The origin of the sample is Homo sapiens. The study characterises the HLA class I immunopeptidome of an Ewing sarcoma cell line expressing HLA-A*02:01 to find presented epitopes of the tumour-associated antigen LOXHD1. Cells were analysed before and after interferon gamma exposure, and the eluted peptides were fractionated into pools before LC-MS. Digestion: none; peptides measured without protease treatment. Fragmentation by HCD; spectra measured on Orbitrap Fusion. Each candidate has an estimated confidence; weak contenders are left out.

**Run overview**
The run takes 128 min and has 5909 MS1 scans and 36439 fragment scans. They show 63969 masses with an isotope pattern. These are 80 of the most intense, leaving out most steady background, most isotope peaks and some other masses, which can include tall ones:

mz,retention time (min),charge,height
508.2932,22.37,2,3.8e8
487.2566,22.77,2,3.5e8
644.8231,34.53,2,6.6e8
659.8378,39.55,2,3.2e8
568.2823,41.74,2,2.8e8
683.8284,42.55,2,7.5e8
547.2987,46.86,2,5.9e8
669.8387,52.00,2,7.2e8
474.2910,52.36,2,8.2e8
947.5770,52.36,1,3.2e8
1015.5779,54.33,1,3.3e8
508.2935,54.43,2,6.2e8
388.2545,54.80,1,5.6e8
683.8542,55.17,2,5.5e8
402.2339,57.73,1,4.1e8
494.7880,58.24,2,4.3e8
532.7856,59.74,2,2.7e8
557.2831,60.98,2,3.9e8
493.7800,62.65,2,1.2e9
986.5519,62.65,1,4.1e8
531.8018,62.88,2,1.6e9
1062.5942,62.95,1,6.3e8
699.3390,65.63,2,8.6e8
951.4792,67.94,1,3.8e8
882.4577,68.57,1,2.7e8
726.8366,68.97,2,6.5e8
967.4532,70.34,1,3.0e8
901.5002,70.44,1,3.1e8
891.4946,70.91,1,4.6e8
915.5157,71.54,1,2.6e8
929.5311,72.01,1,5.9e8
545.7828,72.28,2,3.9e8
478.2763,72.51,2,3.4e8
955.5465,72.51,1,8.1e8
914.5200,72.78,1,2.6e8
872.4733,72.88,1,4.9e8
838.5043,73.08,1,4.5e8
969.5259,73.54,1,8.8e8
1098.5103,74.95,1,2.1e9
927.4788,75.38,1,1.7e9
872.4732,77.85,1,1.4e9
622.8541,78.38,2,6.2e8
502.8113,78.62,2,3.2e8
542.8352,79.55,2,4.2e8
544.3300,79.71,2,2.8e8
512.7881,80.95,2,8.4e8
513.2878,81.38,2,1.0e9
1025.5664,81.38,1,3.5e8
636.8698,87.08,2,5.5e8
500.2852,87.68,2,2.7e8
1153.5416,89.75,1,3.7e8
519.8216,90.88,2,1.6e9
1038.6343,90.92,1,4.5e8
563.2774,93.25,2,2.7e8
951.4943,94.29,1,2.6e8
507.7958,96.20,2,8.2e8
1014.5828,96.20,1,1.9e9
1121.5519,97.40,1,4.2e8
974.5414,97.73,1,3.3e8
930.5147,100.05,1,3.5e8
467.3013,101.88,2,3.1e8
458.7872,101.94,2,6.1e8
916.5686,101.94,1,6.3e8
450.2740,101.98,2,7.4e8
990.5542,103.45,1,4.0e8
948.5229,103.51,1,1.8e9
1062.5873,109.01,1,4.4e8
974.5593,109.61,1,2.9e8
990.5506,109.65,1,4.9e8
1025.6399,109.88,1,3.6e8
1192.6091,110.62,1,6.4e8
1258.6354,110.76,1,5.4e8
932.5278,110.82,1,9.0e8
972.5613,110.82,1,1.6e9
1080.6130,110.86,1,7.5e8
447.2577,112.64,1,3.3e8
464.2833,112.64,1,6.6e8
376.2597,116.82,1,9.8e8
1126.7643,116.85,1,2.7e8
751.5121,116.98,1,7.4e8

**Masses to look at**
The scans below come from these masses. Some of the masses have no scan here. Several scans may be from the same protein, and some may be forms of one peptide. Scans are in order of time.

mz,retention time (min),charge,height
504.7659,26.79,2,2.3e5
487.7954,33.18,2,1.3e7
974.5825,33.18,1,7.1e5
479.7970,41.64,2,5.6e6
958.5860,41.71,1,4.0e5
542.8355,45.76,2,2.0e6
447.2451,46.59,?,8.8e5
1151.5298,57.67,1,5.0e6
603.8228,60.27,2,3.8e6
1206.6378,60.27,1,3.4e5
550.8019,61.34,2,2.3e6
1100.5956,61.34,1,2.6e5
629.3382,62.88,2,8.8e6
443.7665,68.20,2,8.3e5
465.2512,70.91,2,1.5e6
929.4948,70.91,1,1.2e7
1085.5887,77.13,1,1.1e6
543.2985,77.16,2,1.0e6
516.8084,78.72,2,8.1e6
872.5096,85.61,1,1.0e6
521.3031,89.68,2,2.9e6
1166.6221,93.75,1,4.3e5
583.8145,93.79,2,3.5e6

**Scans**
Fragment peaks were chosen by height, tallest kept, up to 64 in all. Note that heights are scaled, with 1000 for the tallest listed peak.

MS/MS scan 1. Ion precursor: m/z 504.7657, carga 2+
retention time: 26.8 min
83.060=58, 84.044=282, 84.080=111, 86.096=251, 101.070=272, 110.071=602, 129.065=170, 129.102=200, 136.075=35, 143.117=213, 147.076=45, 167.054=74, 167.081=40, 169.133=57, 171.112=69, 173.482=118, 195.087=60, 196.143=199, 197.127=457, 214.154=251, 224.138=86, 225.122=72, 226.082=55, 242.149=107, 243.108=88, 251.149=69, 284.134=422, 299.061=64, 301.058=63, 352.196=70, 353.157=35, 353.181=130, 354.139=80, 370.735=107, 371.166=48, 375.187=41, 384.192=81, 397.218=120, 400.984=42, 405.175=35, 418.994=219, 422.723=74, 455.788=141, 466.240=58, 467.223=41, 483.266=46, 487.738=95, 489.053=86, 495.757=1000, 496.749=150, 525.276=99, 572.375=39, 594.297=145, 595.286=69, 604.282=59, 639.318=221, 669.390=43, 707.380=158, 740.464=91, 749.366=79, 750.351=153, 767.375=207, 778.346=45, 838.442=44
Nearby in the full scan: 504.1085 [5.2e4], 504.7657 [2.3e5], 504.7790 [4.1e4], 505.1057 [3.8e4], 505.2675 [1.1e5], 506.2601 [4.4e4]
Peptide: QIQNQIHGA
Posterior probability: 99%
Lower-ranked matches: none
Peak labels:
83.060=58 "none", 84.044=282 "immonium Q-17", 84.080=111 "none", 86.096=251 "immonium L/I", 101.070=272 "a1", 110.071=602 "immonium H", 129.065=170 "y2-18", 129.102=200 "none", 136.075=35 "none", 143.117=213 "none", 147.076=45 "y2", 167.054=74 "none", 167.081=40 "none", 169.133=57 "none", 171.112=69 "none", 173.482=118 "none", 195.087=60 "internal HG", 196.143=199 "none", 197.127=457 "none", 214.154=251 "a2", 224.138=86 "b2-18", 225.122=72 "b2-17", 226.082=55 "none", 242.149=107 "b2", 243.108=88 "internal QN", 251.149=69 "internal IH", 284.134=422 "y3", 299.061=64 "none", 301.058=63 "none", 352.196=70 "b3-18", 353.157=35 "none", 353.181=130 "b3-17", 354.139=80 "none", 370.735=107 "none", 371.166=48 "internal QNQ", 375.187=41 "none", 384.192=81 "y7^2", 397.218=120 "y4", 400.984=42 "none", 405.175=35 "none", 418.994=219 "none", 422.723=74 "b7-18^2", 455.788=141 "none", 466.240=58 "b4-18", 467.223=41 "b4-17", 483.266=46 "none", 487.738=95 "none", 489.053=86 "none", 495.757=1000 "prec-18^2", 496.749=150 "none", 525.276=99 "y5", 572.375=39 "none", 594.297=145 "b5-18", 595.286=69 "b5-17", 604.282=59 "none", 639.318=221 "y6", 669.390=43 "none", 707.380=158 "b6-18", 740.464=91 "none", 749.366=79 "none", 750.351=153 "y7-17", 767.375=207 "y7", 778.346=45 "none", 838.442=44 "none"

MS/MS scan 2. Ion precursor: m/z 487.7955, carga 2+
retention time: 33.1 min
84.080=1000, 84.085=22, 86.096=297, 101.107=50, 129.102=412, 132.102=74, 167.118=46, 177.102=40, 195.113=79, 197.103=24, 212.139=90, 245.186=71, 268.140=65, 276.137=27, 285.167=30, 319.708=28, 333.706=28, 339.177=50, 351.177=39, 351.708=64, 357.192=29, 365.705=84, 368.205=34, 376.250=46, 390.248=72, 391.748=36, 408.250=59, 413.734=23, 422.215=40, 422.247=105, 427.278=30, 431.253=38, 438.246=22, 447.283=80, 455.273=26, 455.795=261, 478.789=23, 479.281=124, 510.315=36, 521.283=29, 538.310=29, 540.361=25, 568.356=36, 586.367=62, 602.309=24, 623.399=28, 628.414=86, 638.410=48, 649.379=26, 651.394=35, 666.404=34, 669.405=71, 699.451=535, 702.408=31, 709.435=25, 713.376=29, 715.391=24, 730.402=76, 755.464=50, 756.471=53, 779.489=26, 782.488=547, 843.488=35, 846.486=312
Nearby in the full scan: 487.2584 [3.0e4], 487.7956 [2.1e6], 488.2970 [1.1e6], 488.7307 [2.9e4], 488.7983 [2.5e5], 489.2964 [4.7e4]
Peptide: KM[+15.9949]AGRAVLL
Posterior probability: 99%
Lower-ranked matches: none
Peak labels:
84.080=1000 "immonium K-17", 84.085=22 "none", 86.096=297 "immonium L/I", 101.107=50 "a1", 129.102=412 "none", 132.102=74 "y1", 167.118=46 "none", 177.102=40 "none", 195.113=79 "none", 197.103=24 "none", 212.139=90 "b2-64", 245.186=71 "y2", 268.140=65 "none", 276.137=27 "b2", 285.167=30 "internal AGR", 319.708=28 "none", 333.706=28 "none", 339.177=50 "none", 351.177=39 "none", 351.708=64 "none", 357.192=29 "b7-17^2", 365.705=84 "b7^2", 368.205=34 "none", 376.250=46 "none", 390.248=72 "none", 391.748=36 "none", 408.250=59 "none", 413.734=23 "b8-17^2", 422.215=40 "none", 422.247=105 "b8^2", 427.278=30 "none", 431.253=38 "none", 438.246=22 "none", 447.283=80 "none", 455.273=26 "none", 455.795=261 "prec-64^2", 478.789=23 "prec-18^2", 479.281=124 "prec-17^2", 510.315=36 "none", 521.283=29 "none", 538.310=29 "none", 540.361=25 "none", 568.356=36 "none", 586.367=62 "none", 602.309=24 "none", 623.399=28 "none", 628.414=86 "y6", 638.410=48 "none", 649.379=26 "none", 651.394=35 "none", 666.404=34 "b7-64", 669.405=71 "none", 699.451=535 "y7", 702.408=31 "a7", 709.435=25 "none", 713.376=29 "b7-17", 715.391=24 "none", 730.402=76 "b7", 755.464=50 "none", 756.471=53 "none", 779.489=26 "b8-64", 782.488=547 "y8-64", 843.488=35 "b8", 846.486=312 "y8"

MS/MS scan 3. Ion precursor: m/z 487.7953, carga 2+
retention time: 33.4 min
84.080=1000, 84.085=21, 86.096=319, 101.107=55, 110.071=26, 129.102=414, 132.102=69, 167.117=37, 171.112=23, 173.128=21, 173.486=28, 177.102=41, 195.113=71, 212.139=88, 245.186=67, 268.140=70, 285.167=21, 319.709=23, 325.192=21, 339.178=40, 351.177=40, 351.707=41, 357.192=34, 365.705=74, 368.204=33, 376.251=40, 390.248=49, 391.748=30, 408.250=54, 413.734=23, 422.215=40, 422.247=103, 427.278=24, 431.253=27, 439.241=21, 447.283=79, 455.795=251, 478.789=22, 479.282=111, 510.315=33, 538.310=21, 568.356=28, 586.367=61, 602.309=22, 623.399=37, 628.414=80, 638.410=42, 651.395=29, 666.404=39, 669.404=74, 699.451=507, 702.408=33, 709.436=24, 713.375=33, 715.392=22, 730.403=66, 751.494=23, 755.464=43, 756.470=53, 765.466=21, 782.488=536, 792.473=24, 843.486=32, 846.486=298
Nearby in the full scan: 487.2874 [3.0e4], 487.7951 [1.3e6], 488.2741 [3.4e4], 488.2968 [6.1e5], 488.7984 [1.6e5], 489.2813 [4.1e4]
The same precursor as scan 2 and at about the same time. Shared peaks include that scan's b7^2, b8, b8^2, y1, y2, y6, y7 and y8.
Peptide: KM[+15.9949]AGRAVLL
Posterior probability: 99%
Lower-ranked matches: none
Peak labels:
84.080=1000 "immonium K-17", 84.085=21 "none", 86.096=319 "immonium L/I", 101.107=55 "a1", 110.071=26 "none", 129.102=414 "none", 132.102=69 "y1", 167.117=37 "none", 171.112=23 "none", 173.128=21 "none", 173.486=28 "none", 177.102=41 "none", 195.113=71 "none", 212.139=88 "b2-64", 245.186=67 "y2", 268.140=70 "none", 285.167=21 "internal AGR", 319.709=23 "none", 325.192=21 "none", 339.178=40 "none", 351.177=40 "none", 351.707=41 "none", 357.192=34 "b7-17^2", 365.705=74 "b7^2", 368.204=33 "none", 376.251=40 "none", 390.248=49 "none", 391.748=30 "none", 408.250=54 "none", 413.734=23 "b8-17^2", 422.215=40 "none", 422.247=103 "b8^2", 427.278=24 "none", 431.253=27 "none", 439.241=21 "none", 447.283=79 "none", 455.795=251 "prec-64^2", 478.789=22 "prec-18^2", 479.282=111 "prec-17^2", 510.315=33 "none", 538.310=21 "none", 568.356=28 "none", 586.367=61 "none", 602.309=22 "none", 623.399=37 "none", 628.414=80 "y6", 638.410=42 "none", 651.395=29 "none", 666.404=39 "b7-64", 669.404=74 "none", 699.451=507 "y7", 702.408=33 "a7", 709.436=24 "none", 713.375=33 "b7-17", 715.392=22 "none", 730.403=66 "b7", 751.494=23 "none", 755.464=43 "none", 756.470=53 "none", 765.466=21 "none", 782.488=536 "y8-64", 792.473=24 "none", 843.486=32 "b8", 846.486=298 "y8"

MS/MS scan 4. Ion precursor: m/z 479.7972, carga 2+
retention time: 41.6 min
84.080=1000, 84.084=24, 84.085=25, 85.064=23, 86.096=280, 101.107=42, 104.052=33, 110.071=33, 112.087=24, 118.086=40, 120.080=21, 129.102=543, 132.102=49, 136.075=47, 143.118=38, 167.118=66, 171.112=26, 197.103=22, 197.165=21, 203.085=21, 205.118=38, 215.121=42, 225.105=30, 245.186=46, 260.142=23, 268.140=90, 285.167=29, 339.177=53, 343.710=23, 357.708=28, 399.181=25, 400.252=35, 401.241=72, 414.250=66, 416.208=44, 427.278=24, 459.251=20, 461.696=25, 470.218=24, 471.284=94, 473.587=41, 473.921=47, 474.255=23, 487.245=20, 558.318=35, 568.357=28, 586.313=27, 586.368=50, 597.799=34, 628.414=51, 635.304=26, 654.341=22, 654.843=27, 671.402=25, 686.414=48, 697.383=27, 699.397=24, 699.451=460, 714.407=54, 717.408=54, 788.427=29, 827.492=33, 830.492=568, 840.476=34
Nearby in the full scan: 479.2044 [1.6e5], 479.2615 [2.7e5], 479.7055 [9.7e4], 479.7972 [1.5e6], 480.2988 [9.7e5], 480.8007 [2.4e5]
Relative to scan 3, the neutral mass is about 16.00 Da lighter. The peaks in common include scan 3's y1, y2, y6 and y7. Moved by the same mass, divided by the ion's charge: that scan's b7 to 714.407, b7^2 to 357.708, b8 to 827.492, b8^2 to 414.250, y8 to 830.492.
Peptide: KMAGRAVLL
Posterior probability: 99%
Lower-ranked matches: none
Peak labels:
84.080=1000 "immonium K-17", 84.084=24 "none", 84.085=25 "none", 85.064=23 "none", 86.096=280 "immonium L/I", 101.107=42 "a1", 104.052=33 "immonium M", 110.071=33 "none", 112.087=24 "immonium R-17", 118.086=40 "none", 120.080=21 "none", 129.102=543 "none", 132.102=49 "y1", 136.075=47 "none", 143.118=38 "none", 167.118=66 "none", 171.112=26 "none", 197.103=22 "none", 197.165=21 "none", 203.085=21 "none", 205.118=38 "none", 215.121=42 "none", 225.105=30 "none", 245.186=46 "y2", 260.142=23 "b2", 268.140=90 "none", 285.167=29 "internal AGR", 339.177=53 "none", 343.710=23 "none", 357.708=28 "b7^2", 399.181=25 "none", 400.252=35 "none", 401.241=72 "none", 414.250=66 "b8^2", 416.208=44 "internal MAGR", 427.278=24 "none", 459.251=20 "none", 461.696=25 "none", 470.218=24 "none", 471.284=94 "prec-17^2", 473.587=41 "none", 473.921=47 "none", 474.255=23 "none", 487.245=20 "none", 558.318=35 "none", 568.357=28 "none", 586.313=27 "none", 586.368=50 "none", 597.799=34 "none", 628.414=51 "y6", 635.304=26 "none", 654.341=22 "none", 654.843=27 "none", 671.402=25 "none", 686.414=48 "a7", 697.383=27 "b7-17", 699.397=24 "none", 699.451=460 "y7", 714.407=54 "b7", 717.408=54 "none", 788.427=29 "none", 827.492=33 "b8", 830.492=568 "y8", 840.476=34 "none"

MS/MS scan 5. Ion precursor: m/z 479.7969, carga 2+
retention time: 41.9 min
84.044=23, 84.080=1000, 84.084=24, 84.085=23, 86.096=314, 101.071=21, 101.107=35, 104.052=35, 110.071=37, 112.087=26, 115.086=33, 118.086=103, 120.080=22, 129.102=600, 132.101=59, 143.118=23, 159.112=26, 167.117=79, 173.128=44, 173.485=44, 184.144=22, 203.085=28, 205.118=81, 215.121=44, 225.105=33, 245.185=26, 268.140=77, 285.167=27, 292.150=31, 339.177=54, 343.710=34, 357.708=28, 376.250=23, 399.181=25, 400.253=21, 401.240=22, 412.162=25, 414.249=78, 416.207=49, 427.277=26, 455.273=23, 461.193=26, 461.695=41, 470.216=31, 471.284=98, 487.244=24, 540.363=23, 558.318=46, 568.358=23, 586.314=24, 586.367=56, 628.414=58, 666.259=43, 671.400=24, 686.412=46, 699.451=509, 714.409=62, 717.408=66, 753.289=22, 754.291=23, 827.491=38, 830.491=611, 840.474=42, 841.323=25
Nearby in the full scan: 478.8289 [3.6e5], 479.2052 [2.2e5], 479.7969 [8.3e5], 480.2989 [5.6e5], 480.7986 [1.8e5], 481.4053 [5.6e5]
The same precursor as scan 4 and at about the same time. The peaks in common include scan 4's b7^2, b8, b8^2, y1, y2, y6, y7 and y8.
Peptide: KMAGRAVLL
Posterior probability: 99%
Lower-ranked matches: none
Peak labels:
84.044=23 "none", 84.080=1000 "immonium K-17", 84.084=24 "none", 84.085=23 "none", 86.096=314 "immonium L/I", 101.071=21 "none", 101.107=35 "a1", 104.052=35 "immonium M", 110.071=37 "none", 112.087=26 "immonium R-17", 115.086=33 "none", 118.086=103 "none", 120.080=22 "none", 129.102=600 "none", 132.101=59 "y1", 143.118=23 "none", 159.112=26 "none", 167.117=79 "none", 173.128=44 "none", 173.485=44 "none", 184.144=22 "none", 203.085=28 "none", 205.118=81 "none", 215.121=44 "none", 225.105=33 "none", 245.185=26 "y2", 268.140=77 "none", 285.167=27 "internal AGR", 292.150=31 "none", 339.177=54 "none", 343.710=34 "none", 357.708=28 "b7^2", 376.250=23 "none", 399.181=25 "none", 400.253=21 "none", 401.240=22 "none", 412.162=25 "none", 414.249=78 "b8^2", 416.207=49 "internal MAGR", 427.277=26 "none", 455.273=23 "none", 461.193=26 "none", 461.695=41 "none", 470.216=31 "none", 471.284=98 "prec-17^2", 487.244=24 "none", 540.363=23 "none", 558.318=46 "none", 568.358=23 "none", 586.314=24 "none", 586.367=56 "none", 628.414=58 "y6", 666.259=43 "none", 671.400=24 "none", 686.412=46 "a7", 699.451=509 "y7", 714.409=62 "b7", 717.408=66 "none", 753.289=22 "none", 754.291=23 "none", 827.491=38 "b8", 830.491=611 "y8", 840.474=42 "none", 841.323=25 "none"

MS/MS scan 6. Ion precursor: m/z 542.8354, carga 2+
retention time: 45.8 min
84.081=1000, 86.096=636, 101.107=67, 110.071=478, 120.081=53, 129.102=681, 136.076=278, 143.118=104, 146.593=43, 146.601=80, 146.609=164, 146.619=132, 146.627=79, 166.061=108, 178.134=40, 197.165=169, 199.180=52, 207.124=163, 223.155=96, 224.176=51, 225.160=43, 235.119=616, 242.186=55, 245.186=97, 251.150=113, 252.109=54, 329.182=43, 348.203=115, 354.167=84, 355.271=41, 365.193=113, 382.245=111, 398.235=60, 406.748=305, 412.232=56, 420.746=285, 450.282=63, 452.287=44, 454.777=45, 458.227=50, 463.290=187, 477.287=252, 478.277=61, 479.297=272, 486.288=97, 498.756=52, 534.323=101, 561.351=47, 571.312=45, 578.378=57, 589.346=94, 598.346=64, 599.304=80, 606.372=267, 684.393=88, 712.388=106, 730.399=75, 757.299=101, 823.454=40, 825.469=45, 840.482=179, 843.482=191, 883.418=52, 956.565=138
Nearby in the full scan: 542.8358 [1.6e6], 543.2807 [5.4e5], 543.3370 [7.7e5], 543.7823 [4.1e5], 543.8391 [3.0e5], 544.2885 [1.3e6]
Peptide: KLLNHPHII
Posterior probability: 99%
Lower-ranked matches: none
Peak labels:
84.081=1000 "immonium K-17", 86.096=636 "immonium L/I", 101.107=67 "a1", 110.071=478 "immonium H", 120.081=53 "none", 129.102=681 "none", 136.076=278 "none", 143.118=104 "none", 146.593=43 "none", 146.601=80 "none", 146.609=164 "none", 146.619=132 "none", 146.627=79 "none", 166.061=108 "none", 178.134=40 "none", 197.165=169 "none", 199.180=52 "none", 207.124=163 "none", 223.155=96 "none", 224.176=51 "b2-18", 225.160=43 "b2-17", 235.119=616 "none", 242.186=55 "b2", 245.186=97 "y2", 251.150=113 "none", 252.109=54 "none", 329.182=43 "none", 348.203=115 "internal PHI", 354.167=84 "none", 355.271=41 "b3", 365.193=113 "internal LNH", 382.245=111 "y3", 398.235=60 "none", 406.748=305 "none", 412.232=56 "b7-17^2", 420.746=285 "b7^2", 450.282=63 "none", 452.287=44 "b4-17", 454.777=45 "none", 458.227=50 "none", 463.290=187 "none", 477.287=252 "b8^2", 478.277=61 "internal LLNH", 479.297=272 "y4", 486.288=97 "none", 498.756=52 "none", 534.323=101 "prec-17^2", 561.351=47 "none", 571.312=45 "none", 578.378=57 "a5", 589.346=94 "b5-17", 598.346=64 "none", 599.304=80 "none", 606.372=267 "b5", 684.393=88 "none", 712.388=106 "none", 730.399=75 "y6", 757.299=101 "none", 823.454=40 "b7-17", 825.469=45 "none", 840.482=179 "b7", 843.482=191 "y7", 883.418=52 "none", 956.565=138 "y8"

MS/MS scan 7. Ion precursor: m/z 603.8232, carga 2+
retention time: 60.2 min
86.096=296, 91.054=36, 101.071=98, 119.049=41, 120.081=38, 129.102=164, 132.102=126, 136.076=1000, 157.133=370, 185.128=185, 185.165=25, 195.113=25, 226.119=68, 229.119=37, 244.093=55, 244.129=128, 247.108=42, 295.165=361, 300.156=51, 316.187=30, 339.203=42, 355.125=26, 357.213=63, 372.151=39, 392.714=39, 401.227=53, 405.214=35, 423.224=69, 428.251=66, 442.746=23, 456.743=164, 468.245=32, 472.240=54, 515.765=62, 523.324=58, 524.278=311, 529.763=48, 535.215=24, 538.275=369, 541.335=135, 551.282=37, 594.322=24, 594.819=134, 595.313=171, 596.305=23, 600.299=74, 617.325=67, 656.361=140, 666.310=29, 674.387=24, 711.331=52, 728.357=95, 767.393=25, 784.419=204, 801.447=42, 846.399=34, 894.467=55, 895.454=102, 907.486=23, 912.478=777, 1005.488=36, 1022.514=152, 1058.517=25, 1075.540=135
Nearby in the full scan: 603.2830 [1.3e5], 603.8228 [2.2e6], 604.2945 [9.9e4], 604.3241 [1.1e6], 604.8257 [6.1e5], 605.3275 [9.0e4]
Peptide: ALDKIDQQYL
Posterior probability: 99%
Lower-ranked matches: none
Peak labels:
86.096=296 "immonium L/I", 91.054=36 "none", 101.071=98 "immonium Q", 119.049=41 "none", 120.081=38 "none", 129.102=164 "none", 132.102=126 "y1", 136.076=1000 "immonium Y", 157.133=370 "a2", 185.128=185 "b2", 185.165=25 "none", 195.113=25 "none", 226.119=68 "none", 229.119=37 "internal LD", 244.093=55 "internal DQ", 244.129=128 "internal DK", 247.108=42 "none", 295.165=361 "y2", 300.156=51 "b3", 316.187=30 "none", 339.203=42 "none", 355.125=26 "none", 357.213=63 "internal LDK", 372.151=39 "internal DQQ", 392.714=39 "b7^2", 401.227=53 "none", 405.214=35 "y3-18", 423.224=69 "y3", 428.251=66 "b4", 442.746=23 "none", 456.743=164 "b8^2", 468.245=32 "none", 472.240=54 "internal DKID", 515.765=62 "none", 523.324=58 "b5-18", 524.278=311 "none", 529.763=48 "b9-17^2", 535.215=24 "internal DQQY", 538.275=369 "b9^2", 541.335=135 "b5", 551.282=37 "y4", 594.322=24 "none", 594.819=134 "prec-18^2", 595.313=171 "prec-17^2", 596.305=23 "none", 600.299=74 "none", 617.325=67 "none", 656.361=140 "b6", 666.310=29 "y5", 674.387=24 "none", 711.331=52 "none", 728.357=95 "none", 767.393=25 "b7-17", 784.419=204 "b7", 801.447=42 "none", 846.399=34 "none", 894.467=55 "b8-18", 895.454=102 "b8-17", 907.486=23 "y7", 912.478=777 "b8", 1005.488=36 "y8-17", 1022.514=152 "y8", 1058.517=25 "b9-17", 1075.540=135 "b9"

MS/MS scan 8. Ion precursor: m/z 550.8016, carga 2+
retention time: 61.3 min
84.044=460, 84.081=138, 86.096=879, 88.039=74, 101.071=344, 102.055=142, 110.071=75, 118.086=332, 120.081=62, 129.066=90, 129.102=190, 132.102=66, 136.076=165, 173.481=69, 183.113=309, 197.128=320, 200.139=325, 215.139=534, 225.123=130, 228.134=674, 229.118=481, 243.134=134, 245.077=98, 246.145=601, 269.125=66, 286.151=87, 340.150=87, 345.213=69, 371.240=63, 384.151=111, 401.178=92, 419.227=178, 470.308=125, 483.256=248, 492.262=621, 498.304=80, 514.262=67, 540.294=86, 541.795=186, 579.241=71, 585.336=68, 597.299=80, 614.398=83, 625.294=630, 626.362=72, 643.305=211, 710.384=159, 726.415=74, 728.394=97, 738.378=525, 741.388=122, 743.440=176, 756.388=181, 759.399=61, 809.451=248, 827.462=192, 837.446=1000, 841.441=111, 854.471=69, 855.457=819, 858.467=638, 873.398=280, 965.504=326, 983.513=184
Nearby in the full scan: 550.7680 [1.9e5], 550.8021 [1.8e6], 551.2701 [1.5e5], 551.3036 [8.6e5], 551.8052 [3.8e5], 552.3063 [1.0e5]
Peptide: ELDERLVQV
Posterior probability: 99%
Lower-ranked matches: none
Peak labels:
84.044=460 "immonium E-18", 84.081=138 "none", 86.096=879 "immonium L/I", 88.039=74 "immonium D", 101.071=344 "immonium Q", 102.055=142 "a1", 110.071=75 "none", 118.086=332 "y1", 120.081=62 "none", 129.066=90 "none", 129.102=190 "none", 132.102=66 "none", 136.076=165 "none", 173.481=69 "none", 183.113=309 "none", 197.128=320 "none", 200.139=325 "none", 215.139=534 "a2", 225.123=130 "b2-18", 228.134=674 "y2-18", 229.118=481 "y2-17", 243.134=134 "b2", 245.077=98 "internal DE", 246.145=601 "y2", 269.125=66 "none", 286.151=87 "internal ER", 340.150=87 "b3-18", 345.213=69 "y3", 371.240=63 "none", 384.151=111 "none", 401.178=92 "internal DER", 419.227=178 "b7-18^2", 470.308=125 "none", 483.256=248 "b8-18^2", 492.262=621 "b8^2", 498.304=80 "internal ERLV", 514.262=67 "internal LDER", 540.294=86 "none", 541.795=186 "prec-18^2", 579.241=71 "none", 585.336=68 "none", 597.299=80 "none", 614.398=83 "y5", 625.294=630 "b5-18", 626.362=72 "none", 643.305=211 "b5", 710.384=159 "none", 726.415=74 "y6-17", 728.394=97 "a6", 738.378=525 "b6-18", 741.388=122 "none", 743.440=176 "y6", 756.388=181 "b6", 759.399=61 "none", 809.451=248 "none", 827.462=192 "a7", 837.446=1000 "b7-18", 841.441=111 "y7-17", 854.471=69 "none", 855.457=819 "b7", 858.467=638 "y7", 873.398=280 "none", 965.504=326 "b8-18", 983.513=184 "b8"

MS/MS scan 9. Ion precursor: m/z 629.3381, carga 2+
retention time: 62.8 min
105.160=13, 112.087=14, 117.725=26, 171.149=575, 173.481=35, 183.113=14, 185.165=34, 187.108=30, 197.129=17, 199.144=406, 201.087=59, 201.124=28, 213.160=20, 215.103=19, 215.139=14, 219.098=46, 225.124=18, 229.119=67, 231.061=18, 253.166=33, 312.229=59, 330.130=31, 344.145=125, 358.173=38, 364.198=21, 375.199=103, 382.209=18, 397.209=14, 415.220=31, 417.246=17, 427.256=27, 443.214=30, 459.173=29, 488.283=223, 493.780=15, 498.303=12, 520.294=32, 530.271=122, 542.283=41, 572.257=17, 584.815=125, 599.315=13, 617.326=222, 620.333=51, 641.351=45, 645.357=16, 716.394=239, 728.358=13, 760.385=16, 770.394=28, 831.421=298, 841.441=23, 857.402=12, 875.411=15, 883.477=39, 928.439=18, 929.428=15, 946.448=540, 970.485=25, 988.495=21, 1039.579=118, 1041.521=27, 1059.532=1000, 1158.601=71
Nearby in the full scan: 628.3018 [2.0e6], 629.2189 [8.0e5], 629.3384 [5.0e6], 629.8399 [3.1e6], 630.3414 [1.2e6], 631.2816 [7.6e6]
Peptide: VVLDDVELREA
Posterior probability: 99%
Lower-ranked matches: none
Peak labels:
105.160=13 "none", 112.087=14 "immonium R-17", 117.725=26 "none", 171.149=575 "a2", 173.481=35 "none", 183.113=14 "none", 185.165=34 "internal VL-28", 187.108=30 "internal DV-28", 197.129=17 "none", 199.144=406 "b2", 201.087=59 "y2-18", 201.124=28 "internal LD-28", 213.160=20 "internal VL", 215.103=19 "internal DV", 215.139=14 "none", 219.098=46 "y2", 225.124=18 "none", 229.119=67 "internal LD", 231.061=18 "internal DD", 253.166=33 "none", 312.229=59 "b3", 330.130=31 "internal DDV", 344.145=125 "internal LDD", 358.173=38 "y3-17", 364.198=21 "none", 375.199=103 "y3", 382.209=18 "none", 397.209=14 "none", 415.220=31 "none", 417.246=17 "none", 427.256=27 "b4", 443.214=30 "internal VLDD", 459.173=29 "internal DDVE", 488.283=223 "y4", 493.780=15 "none", 498.303=12 "internal VELR", 520.294=32 "b9^2", 530.271=122 "y9^2", 542.283=41 "b5", 572.257=17 "none", 584.815=125 "b10^2", 599.315=13 "y5-18", 617.326=222 "y5", 620.333=51 "prec-18^2", 641.351=45 "b6", 645.357=16 "none", 716.394=239 "y6", 728.358=13 "none", 760.385=16 "none", 770.394=28 "b7", 831.421=298 "y7", 841.441=23 "none", 857.402=12 "none", 875.411=15 "none", 883.477=39 "b8", 928.439=18 "y8-18", 929.428=15 "y8-17", 946.448=540 "y8", 970.485=25 "none", 988.495=21 "none", 1039.579=118 "b9", 1041.521=27 "y9-18", 1059.532=1000 "y9", 1158.601=71 "y10"

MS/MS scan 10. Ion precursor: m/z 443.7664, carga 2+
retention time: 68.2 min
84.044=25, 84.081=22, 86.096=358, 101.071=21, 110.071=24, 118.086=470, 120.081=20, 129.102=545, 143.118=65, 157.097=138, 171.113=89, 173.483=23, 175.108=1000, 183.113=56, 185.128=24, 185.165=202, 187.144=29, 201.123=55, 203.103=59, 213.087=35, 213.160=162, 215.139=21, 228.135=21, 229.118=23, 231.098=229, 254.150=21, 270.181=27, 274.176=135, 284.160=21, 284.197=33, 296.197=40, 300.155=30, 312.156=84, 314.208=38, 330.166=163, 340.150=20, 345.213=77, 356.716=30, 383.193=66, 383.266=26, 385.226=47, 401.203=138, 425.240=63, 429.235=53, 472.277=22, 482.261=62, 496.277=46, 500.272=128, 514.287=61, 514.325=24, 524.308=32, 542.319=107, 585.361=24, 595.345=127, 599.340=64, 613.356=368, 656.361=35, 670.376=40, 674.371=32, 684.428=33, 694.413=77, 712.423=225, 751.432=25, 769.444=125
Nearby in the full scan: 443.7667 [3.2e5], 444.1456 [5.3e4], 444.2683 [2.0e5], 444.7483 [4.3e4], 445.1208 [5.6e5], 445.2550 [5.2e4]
Peptide: IVTEVAVGV
Posterior probability: 90%
Lower-ranked matches: TLSVIASPV (5%)
Peak labels for the leading candidate:
84.044=25 "immonium E-18", 84.081=22 "none", 86.096=358 "immonium L/I", 101.071=21 "none", 110.071=24 "none", 118.086=470 "y1", 120.081=20 "none", 129.102=545 "none", 143.118=65 "internal VA-28", 157.097=138 "y2-18", 171.113=89 "internal VA", 173.483=23 "none", 175.108=1000 "y2", 183.113=56 "internal VT-18", 185.128=24 "none", 185.165=202 "a2", 187.144=29 "none", 201.123=55 "internal VT", 203.103=59 "internal TE-28", 213.087=35 "internal TE-18", 213.160=162 "b2", 215.139=21 "none", 228.135=21 "internal AVG", 229.118=23 "internal EV", 231.098=229 "internal TE", 254.150=21 "none", 270.181=27 "internal VAV", 274.176=135 "y3", 284.160=21 "none", 284.197=33 "none", 296.197=40 "b3-18", 300.155=30 "internal EVA", 312.156=84 "internal VTE-18", 314.208=38 "b3", 330.166=163 "internal VTE", 340.150=20 "none", 345.213=77 "y4", 356.716=30 "none", 383.193=66 "none", 383.266=26 "none", 385.226=47 "none", 401.203=138 "internal TEVA", 425.240=63 "b4-18", 429.235=53 "internal VTEV", 472.277=22 "none", 482.261=62 "none", 496.277=46 "none", 500.272=128 "none", 514.287=61 "none", 514.325=24 "a5", 524.308=32 "b5-18", 542.319=107 "b5", 585.361=24 "a6", 595.345=127 "b6-18", 599.340=64 "none", 613.356=368 "b6", 656.361=35 "y7-18", 670.376=40 "none", 674.371=32 "y7", 684.428=33 "a7", 694.413=77 "b7-18", 712.423=225 "b7", 751.432=25 "b8-18", 769.444=125 "b8"

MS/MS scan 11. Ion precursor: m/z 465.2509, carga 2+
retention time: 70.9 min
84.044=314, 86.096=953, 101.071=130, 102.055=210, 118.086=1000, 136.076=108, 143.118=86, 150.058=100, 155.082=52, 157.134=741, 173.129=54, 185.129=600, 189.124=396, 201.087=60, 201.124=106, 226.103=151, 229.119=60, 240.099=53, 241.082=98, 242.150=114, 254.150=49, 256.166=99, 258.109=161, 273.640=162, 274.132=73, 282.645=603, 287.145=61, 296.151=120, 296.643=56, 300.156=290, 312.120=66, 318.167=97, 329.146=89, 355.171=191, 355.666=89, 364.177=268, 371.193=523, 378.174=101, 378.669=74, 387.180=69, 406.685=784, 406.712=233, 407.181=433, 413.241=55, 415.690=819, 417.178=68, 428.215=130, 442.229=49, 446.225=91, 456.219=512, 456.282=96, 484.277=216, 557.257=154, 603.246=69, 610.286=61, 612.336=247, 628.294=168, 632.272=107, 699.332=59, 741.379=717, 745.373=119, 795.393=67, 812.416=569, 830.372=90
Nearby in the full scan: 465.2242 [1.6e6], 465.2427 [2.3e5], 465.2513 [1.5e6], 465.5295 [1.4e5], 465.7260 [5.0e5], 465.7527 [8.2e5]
Peptide: ALADLQEAV
Posterior probability: 98%
Lower-ranked matches: none
Peak labels:
84.044=314 "immonium E-18", 86.096=953 "immonium L/I", 101.071=130 "immonium Q", 102.055=210 "immonium E", 118.086=1000 "y1", 136.076=108 "none", 143.118=86 "none", 150.058=100 "none", 155.082=52 "none", 157.134=741 "a2", 173.129=54 "none", 185.129=600 "b2", 189.124=396 "y2", 201.087=60 "internal EA", 201.124=106 "internal DL-28", 226.103=151 "none", 229.119=60 "internal DL", 240.099=53 "internal QE-18", 241.082=98 "none", 242.150=114 "internal LQ", 254.150=49 "none", 256.166=99 "b3", 258.109=161 "internal QE", 273.640=162 "none", 274.132=73 "none", 282.645=603 "none", 287.145=61 "none", 296.151=120 "none", 296.643=56 "none", 300.156=290 "y3-18", 312.120=66 "none", 318.167=97 "y3", 329.146=89 "internal QEA", 355.171=191 "none", 355.666=89 "none", 364.177=268 "none", 371.193=523 "b4", 378.174=101 "none", 378.669=74 "none", 387.180=69 "none", 406.685=784 "none", 406.712=233 "none", 407.181=433 "none", 413.241=55 "internal LADL", 415.690=819 "none", 417.178=68 "none", 428.215=130 "y4-18", 442.229=49 "internal LQEA", 446.225=91 "y4", 456.219=512 "none", 456.282=96 "a5", 484.277=216 "b5", 557.257=154 "none", 603.246=69 "none", 610.286=61 "none", 612.336=247 "b6", 628.294=168 "none", 632.272=107 "none", 699.332=59 "none", 741.379=717 "b7", 745.373=119 "y7", 795.393=67 "b8-17", 812.416=569 "b8", 830.372=90 "none"

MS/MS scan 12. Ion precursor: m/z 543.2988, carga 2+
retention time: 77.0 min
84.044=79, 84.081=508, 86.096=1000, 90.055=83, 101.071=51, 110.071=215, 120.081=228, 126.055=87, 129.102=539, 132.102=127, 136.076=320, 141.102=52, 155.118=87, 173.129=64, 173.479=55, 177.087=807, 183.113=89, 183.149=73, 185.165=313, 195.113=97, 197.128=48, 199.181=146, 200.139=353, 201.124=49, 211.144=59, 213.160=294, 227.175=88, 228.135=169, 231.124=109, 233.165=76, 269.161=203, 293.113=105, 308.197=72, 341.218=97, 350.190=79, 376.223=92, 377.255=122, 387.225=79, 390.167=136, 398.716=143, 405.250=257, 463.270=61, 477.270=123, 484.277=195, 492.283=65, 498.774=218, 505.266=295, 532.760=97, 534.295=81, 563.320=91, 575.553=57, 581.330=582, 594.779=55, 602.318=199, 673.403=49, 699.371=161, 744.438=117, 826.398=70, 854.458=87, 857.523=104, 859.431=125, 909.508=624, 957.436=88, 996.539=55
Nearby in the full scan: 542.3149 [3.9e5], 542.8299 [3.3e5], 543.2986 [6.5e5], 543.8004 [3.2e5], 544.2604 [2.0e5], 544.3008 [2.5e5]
Peptide: VLYEPPPLSA
Posterior probability: 99%
Lower-ranked matches: none
Peak labels:
84.044=79 "immonium E-18", 84.081=508 "none", 86.096=1000 "immonium L/I", 90.055=83 "y1", 101.071=51 "none", 110.071=215 "none", 120.081=228 "none", 126.055=87 "none", 129.102=539 "none", 132.102=127 "none", 136.076=320 "immonium Y", 141.102=52 "none", 155.118=87 "none", 173.129=64 "internal LS-28", 173.479=55 "none", 177.087=807 "y2", 183.113=89 "internal LS-18", 183.149=73 "internal PL-28", 185.165=313 "a2", 195.113=97 "internal PP", 197.128=48 "none", 199.181=146 "none", 200.139=353 "none", 201.124=49 "internal LS", 211.144=59 "internal PL", 213.160=294 "b2", 227.175=88 "none", 228.135=169 "none", 231.124=109 "none", 233.165=76 "none", 269.161=203 "none", 293.113=105 "internal YE", 308.197=72 "internal PPL", 341.218=97 "none", 350.190=79 "none", 376.223=92 "b3", 377.255=122 "none", 387.225=79 "y4", 390.167=136 "internal YEP", 398.716=143 "none", 405.250=257 "internal PPPL", 463.270=61 "none", 477.270=123 "a4", 484.277=195 "y5", 492.283=65 "internal PPPLS", 498.774=218 "none", 505.266=295 "b4", 532.760=97 "none", 534.295=81 "prec-18^2", 563.320=91 "y6-18", 575.553=57 "none", 581.330=582 "y6", 594.779=55 "none", 602.318=199 "b5", 673.403=49 "none", 699.371=161 "b6", 744.438=117 "none", 826.398=70 "none", 854.458=87 "none", 857.523=104 "none", 859.431=125 "none", 909.508=624 "b8", 957.436=88 "none", 996.539=55 "b9"
Probable co-eluting peptide: NLLAYLKHL, 2+, precursor 542.83. Ions: y1 = 132.102, b2 = 228.135, y2 = 269.161, b3 = 341.218, y5 = 673.403, y6 = 744.438, y7 = 857.523

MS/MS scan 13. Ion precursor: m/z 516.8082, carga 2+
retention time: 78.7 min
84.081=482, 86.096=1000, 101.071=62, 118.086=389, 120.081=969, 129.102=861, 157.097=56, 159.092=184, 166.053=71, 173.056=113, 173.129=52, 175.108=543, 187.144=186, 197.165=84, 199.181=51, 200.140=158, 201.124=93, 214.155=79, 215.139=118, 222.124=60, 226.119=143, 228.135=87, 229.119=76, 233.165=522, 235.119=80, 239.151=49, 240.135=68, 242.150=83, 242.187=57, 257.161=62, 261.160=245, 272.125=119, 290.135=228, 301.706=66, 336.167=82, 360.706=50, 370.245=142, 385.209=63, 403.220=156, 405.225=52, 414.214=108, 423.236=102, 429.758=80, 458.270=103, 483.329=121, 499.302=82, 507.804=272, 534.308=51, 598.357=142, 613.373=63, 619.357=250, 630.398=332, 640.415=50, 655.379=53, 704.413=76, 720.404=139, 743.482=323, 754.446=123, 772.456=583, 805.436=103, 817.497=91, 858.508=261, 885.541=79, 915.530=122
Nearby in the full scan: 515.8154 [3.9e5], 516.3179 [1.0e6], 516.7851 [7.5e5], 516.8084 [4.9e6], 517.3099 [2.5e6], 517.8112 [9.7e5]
Peptide: FIKQILDGV
Posterior probability: 50%
Lower-ranked matches: FLKQILDGV (50%)
Peak labels for the leading candidate:
84.081=482 "immonium K-17", 86.096=1000 "immonium L/I", 101.071=62 "immonium Q", 118.086=389 "y1", 120.081=969 "immonium F", 129.102=861 "none", 157.097=56 "y2-18", 159.092=184 "none", 166.053=71 "none", 173.056=113 "internal DG", 173.129=52 "none", 175.108=543 "y2", 187.144=186 "none", 197.165=84 "none", 199.181=51 "none", 200.140=158 "none", 201.124=93 "internal LD-28", 214.155=79 "internal QI-28", 215.139=118 "none", 222.124=60 "none", 226.119=143 "none", 228.135=87 "none", 229.119=76 "internal LD", 233.165=522 "a2", 235.119=80 "none", 239.151=49 "none", 240.135=68 "none", 242.150=83 "internal QI", 242.187=57 "internal IK", 257.161=62 "internal KQ", 261.160=245 "b2", 272.125=119 "y3-18", 290.135=228 "y3", 301.706=66 "none", 336.167=82 "none", 360.706=50 "none", 370.245=142 "internal IKQ", 385.209=63 "y4-18", 403.220=156 "y4", 405.225=52 "none", 414.214=108 "none", 423.236=102 "none", 429.758=80 "b7^2", 458.270=103 "b8^2", 483.329=121 "internal IKQI", 499.302=82 "b4-18", 507.804=272 "prec-18^2", 534.308=51 "none", 598.357=142 "none", 613.373=63 "b5-17", 619.357=250 "none", 630.398=332 "b5", 640.415=50 "none", 655.379=53 "none", 704.413=76 "none", 720.404=139 "none", 743.482=323 "b6", 754.446=123 "y7-18", 772.456=583 "y7", 805.436=103 "none", 817.497=91 "none", 858.508=261 "b7", 885.541=79 "y8", 915.530=122 "b8"
Probable co-eluting peptide: NLWPVPHGL, 2+, precursor 516.79. Ions: b2 = 228.135, b3 = 414.214, y4 = 423.236, y6 = 619.357, y7 = 805.436

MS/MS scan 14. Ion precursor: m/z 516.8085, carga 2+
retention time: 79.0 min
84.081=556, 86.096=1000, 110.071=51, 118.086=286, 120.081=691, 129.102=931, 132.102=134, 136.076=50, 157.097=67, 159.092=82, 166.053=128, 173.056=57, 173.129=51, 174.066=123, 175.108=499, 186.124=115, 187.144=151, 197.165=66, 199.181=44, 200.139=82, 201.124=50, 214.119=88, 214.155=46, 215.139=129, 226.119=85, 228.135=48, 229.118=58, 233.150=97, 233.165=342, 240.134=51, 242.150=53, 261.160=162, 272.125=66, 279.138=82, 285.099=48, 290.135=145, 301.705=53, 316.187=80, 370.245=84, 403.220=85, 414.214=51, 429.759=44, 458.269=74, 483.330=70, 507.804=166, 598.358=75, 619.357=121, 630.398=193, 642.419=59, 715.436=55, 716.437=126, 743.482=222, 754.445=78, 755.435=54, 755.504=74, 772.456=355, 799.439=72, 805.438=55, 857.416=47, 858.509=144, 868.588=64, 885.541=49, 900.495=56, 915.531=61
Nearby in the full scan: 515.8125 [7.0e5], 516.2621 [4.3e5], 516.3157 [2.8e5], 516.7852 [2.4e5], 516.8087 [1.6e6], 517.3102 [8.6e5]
Peptide: FIKQILDGV
Posterior probability: 50%
Lower-ranked matches: FLKQILDGV (50%)
Peak labels for the leading candidate:
84.081=556 "immonium K-17", 86.096=1000 "immonium L/I", 110.071=51 "none", 118.086=286 "y1", 120.081=691 "immonium F", 129.102=931 "none", 132.102=134 "none", 136.076=50 "none", 157.097=67 "y2-18", 159.092=82 "none", 166.053=128 "none", 173.056=57 "internal DG", 173.129=51 "none", 174.066=123 "none", 175.108=499 "y2", 186.124=115 "none", 187.144=151 "none", 197.165=66 "none", 199.181=44 "none", 200.139=82 "none", 201.124=50 "internal LD-28", 214.119=88 "none", 214.155=46 "internal QI-28", 215.139=129 "none", 226.119=85 "none", 228.135=48 "none", 229.118=58 "internal LD", 233.150=97 "none", 233.165=342 "a2", 240.134=51 "none", 242.150=53 "internal QI", 261.160=162 "b2", 272.125=66 "y3-18", 279.138=82 "none", 285.099=48 "none", 290.135=145 "y3", 301.705=53 "none", 316.187=80 "none", 370.245=84 "internal IKQ", 403.220=85 "y4", 414.214=51 "none", 429.759=44 "b7^2", 458.269=74 "b8^2", 483.330=70 "internal IKQI", 507.804=166 "prec-18^2", 598.358=75 "none", 619.357=121 "none", 630.398=193 "b5", 642.419=59 "none", 715.436=55 "none", 716.437=126 "none", 743.482=222 "b6", 754.445=78 "y7-18", 755.435=54 "y7-17", 755.504=74 "none", 772.456=355 "y7", 799.439=72 "none", 805.438=55 "none", 857.416=47 "none", 858.509=144 "b7", 868.588=64 "none", 885.541=49 "y8", 900.495=56 "none", 915.531=61 "b8"

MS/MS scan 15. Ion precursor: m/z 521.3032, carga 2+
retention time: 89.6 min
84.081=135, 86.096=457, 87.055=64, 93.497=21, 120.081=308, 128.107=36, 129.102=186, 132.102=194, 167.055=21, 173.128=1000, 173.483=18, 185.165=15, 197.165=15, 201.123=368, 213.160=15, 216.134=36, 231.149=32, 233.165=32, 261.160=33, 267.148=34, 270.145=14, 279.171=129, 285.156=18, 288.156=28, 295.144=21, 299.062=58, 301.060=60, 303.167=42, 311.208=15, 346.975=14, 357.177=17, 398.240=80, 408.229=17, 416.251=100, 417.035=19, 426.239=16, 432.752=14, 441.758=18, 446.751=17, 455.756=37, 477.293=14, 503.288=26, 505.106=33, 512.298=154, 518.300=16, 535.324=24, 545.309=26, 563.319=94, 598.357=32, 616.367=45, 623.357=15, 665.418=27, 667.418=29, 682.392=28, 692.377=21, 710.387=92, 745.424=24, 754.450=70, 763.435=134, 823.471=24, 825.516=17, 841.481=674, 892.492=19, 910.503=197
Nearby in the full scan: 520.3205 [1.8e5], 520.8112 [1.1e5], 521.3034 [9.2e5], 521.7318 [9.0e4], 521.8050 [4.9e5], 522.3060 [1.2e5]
Peptide: SLSSKLFFI
Posterior probability: 99%
Lower-ranked matches: none
Peak labels:
84.081=135 "immonium K-17", 86.096=457 "immonium L/I", 87.055=64 "none", 93.497=21 "none", 120.081=308 "immonium F", 128.107=36 "none", 129.102=186 "none", 132.102=194 "y1", 167.055=21 "none", 173.128=1000 "a2", 173.483=18 "none", 185.165=15 "none", 197.165=15 "none", 201.123=368 "b2", 213.160=15 "none", 216.134=36 "internal SK", 231.149=32 "none", 233.165=32 "none", 261.160=33 "y2-18", 267.148=34 "internal FF-28", 270.145=14 "b3-18", 279.171=129 "y2", 285.156=18 "internal SSK-18", 288.156=28 "b3", 295.144=21 "internal FF", 299.062=58 "none", 301.060=60 "none", 303.167=42 "internal SSK", 311.208=15 "none", 346.975=14 "none", 357.177=17 "b4-18", 398.240=80 "none", 408.229=17 "y3-18", 416.251=100 "internal LSSK", 417.035=19 "none", 426.239=16 "y3", 432.752=14 "none", 441.758=18 "none", 446.751=17 "b8-18^2", 455.756=37 "b8^2", 477.293=14 "none", 503.288=26 "none", 505.106=33 "none", 512.298=154 "prec-18^2", 518.300=16 "none", 535.324=24 "none", 545.309=26 "none", 563.319=94 "none", 598.357=32 "b6-18", 616.367=45 "b6", 623.357=15 "none", 665.418=27 "none", 667.418=29 "y5", 682.392=28 "none", 692.377=21 "none", 710.387=92 "none", 745.424=24 "b7-18", 754.450=70 "y6", 763.435=134 "b7", 823.471=24 "y7-18", 825.516=17 "none", 841.481=674 "y7", 892.492=19 "b8-18", 910.503=197 "b8"

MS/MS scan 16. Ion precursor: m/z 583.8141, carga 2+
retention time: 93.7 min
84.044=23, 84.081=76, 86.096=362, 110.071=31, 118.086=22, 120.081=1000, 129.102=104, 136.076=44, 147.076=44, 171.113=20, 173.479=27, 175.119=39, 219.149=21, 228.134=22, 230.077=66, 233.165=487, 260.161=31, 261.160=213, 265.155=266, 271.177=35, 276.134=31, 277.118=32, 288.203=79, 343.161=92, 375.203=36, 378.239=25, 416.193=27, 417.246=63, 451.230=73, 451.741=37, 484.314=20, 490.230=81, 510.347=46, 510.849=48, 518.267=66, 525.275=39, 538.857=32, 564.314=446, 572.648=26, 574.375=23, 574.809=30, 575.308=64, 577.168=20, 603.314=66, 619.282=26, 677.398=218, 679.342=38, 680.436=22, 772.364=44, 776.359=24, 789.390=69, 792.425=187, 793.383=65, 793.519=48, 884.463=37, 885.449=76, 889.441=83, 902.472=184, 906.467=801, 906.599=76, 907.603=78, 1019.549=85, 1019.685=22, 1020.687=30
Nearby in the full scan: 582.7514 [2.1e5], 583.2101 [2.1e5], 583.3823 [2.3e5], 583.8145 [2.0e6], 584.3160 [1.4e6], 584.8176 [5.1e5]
Peptide: FLNDIFERI
Posterior probability: 99%
Lower-ranked matches: none
Peak labels:
84.044=23 "immonium E-18", 84.081=76 "none", 86.096=362 "immonium L/I", 110.071=31 "none", 118.086=22 "none", 120.081=1000 "immonium F", 129.102=104 "none", 136.076=44 "none", 147.076=44 "none", 171.113=20 "none", 173.479=27 "none", 175.119=39 "none", 219.149=21 "none", 228.134=22 "internal LN", 230.077=66 "internal ND", 233.165=487 "a2", 260.161=31 "none", 261.160=213 "b2", 265.155=266 "none", 271.177=35 "y2-17", 276.134=31 "none", 277.118=32 "internal FE", 288.203=79 "y2", 343.161=92 "internal LND", 375.203=36 "b3", 378.239=25 "none", 416.193=27 "none", 417.246=63 "y3", 451.230=73 "none", 451.741=37 "none", 484.314=20 "none", 490.230=81 "b4", 510.347=46 "none", 510.849=48 "none", 518.267=66 "b8^2", 525.275=39 "none", 538.857=32 "none", 564.314=446 "y4", 572.648=26 "none", 574.375=23 "none", 574.809=30 "prec-18^2", 575.308=64 "none", 577.168=20 "none", 603.314=66 "b5", 619.282=26 "none", 677.398=218 "y5", 679.342=38 "none", 680.436=22 "none", 772.364=44 "none", 776.359=24 "none", 789.390=69 "none", 792.425=187 "y6", 793.383=65 "none", 793.519=48 "none", 884.463=37 "none", 885.449=76 "none", 889.441=83 "y7-17", 902.472=184 "none", 906.467=801 "y7", 906.599=76 "none", 907.603=78 "none", 1019.549=85 "y8", 1019.685=22 "none", 1020.687=30 "none"

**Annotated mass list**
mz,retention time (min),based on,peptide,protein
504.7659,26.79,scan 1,QIQNQIHGA,VPS13A
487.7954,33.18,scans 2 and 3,KM[+15.9949]AGRAVLL,RUVBL1
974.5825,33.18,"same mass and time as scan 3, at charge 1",KM[+15.9949]AGRAVLL,RUVBL1
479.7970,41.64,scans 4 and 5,KMAGRAVLL,RUVBL1
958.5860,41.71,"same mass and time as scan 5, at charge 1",KMAGRAVLL,RUVBL1
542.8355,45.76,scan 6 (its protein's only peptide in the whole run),KLLNHPHII,SIK1 (rests on one peptide)
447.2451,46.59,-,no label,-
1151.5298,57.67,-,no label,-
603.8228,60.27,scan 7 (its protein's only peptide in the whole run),ALDKIDQQYL,PRPF18 (rests on one peptide)
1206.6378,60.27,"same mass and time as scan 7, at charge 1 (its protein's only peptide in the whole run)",ALDKIDQQYL,PRPF18 (rests on one peptide)
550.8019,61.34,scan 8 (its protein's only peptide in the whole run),ELDERLVQV,ZSWIM4 (rests on one peptide)
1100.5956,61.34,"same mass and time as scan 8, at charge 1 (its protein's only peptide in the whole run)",ELDERLVQV,ZSWIM4 (rests on one peptide)
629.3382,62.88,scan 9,VVLDDVELREA,MCM3
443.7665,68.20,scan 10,IVTEVAVGV,-
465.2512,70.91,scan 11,ALADLQEAV,TANC1
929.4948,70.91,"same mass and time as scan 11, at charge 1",ALADLQEAV,TANC1
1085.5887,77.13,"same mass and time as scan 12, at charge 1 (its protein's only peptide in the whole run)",VLYEPPPLSA,RAD54L (rests on one peptide)
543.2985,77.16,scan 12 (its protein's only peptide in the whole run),VLYEPPPLSA,RAD54L (rests on one peptide)
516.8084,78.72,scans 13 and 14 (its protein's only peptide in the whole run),FIKQILDGV (I or L uncertain),DAPK2 (or a close relative) (rests on one peptide)
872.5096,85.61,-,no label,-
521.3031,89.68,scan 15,SLSSKLFFI,VPS13A
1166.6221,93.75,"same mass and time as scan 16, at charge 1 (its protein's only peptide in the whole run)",FLNDIFERI,H2BC20P (or a close relative) (rests on one peptide)
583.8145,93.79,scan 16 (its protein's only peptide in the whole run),FLNDIFERI,H2BC20P (or a close relative) (rests on one peptide)

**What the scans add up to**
- Scans 1 and 15: 2 peptides of Intermembrane lipid transfer protein VPS13A (VPS13A, Q96RL7). These scans cover residues 1933-1941 and 2651-2659 of its 3174 residues.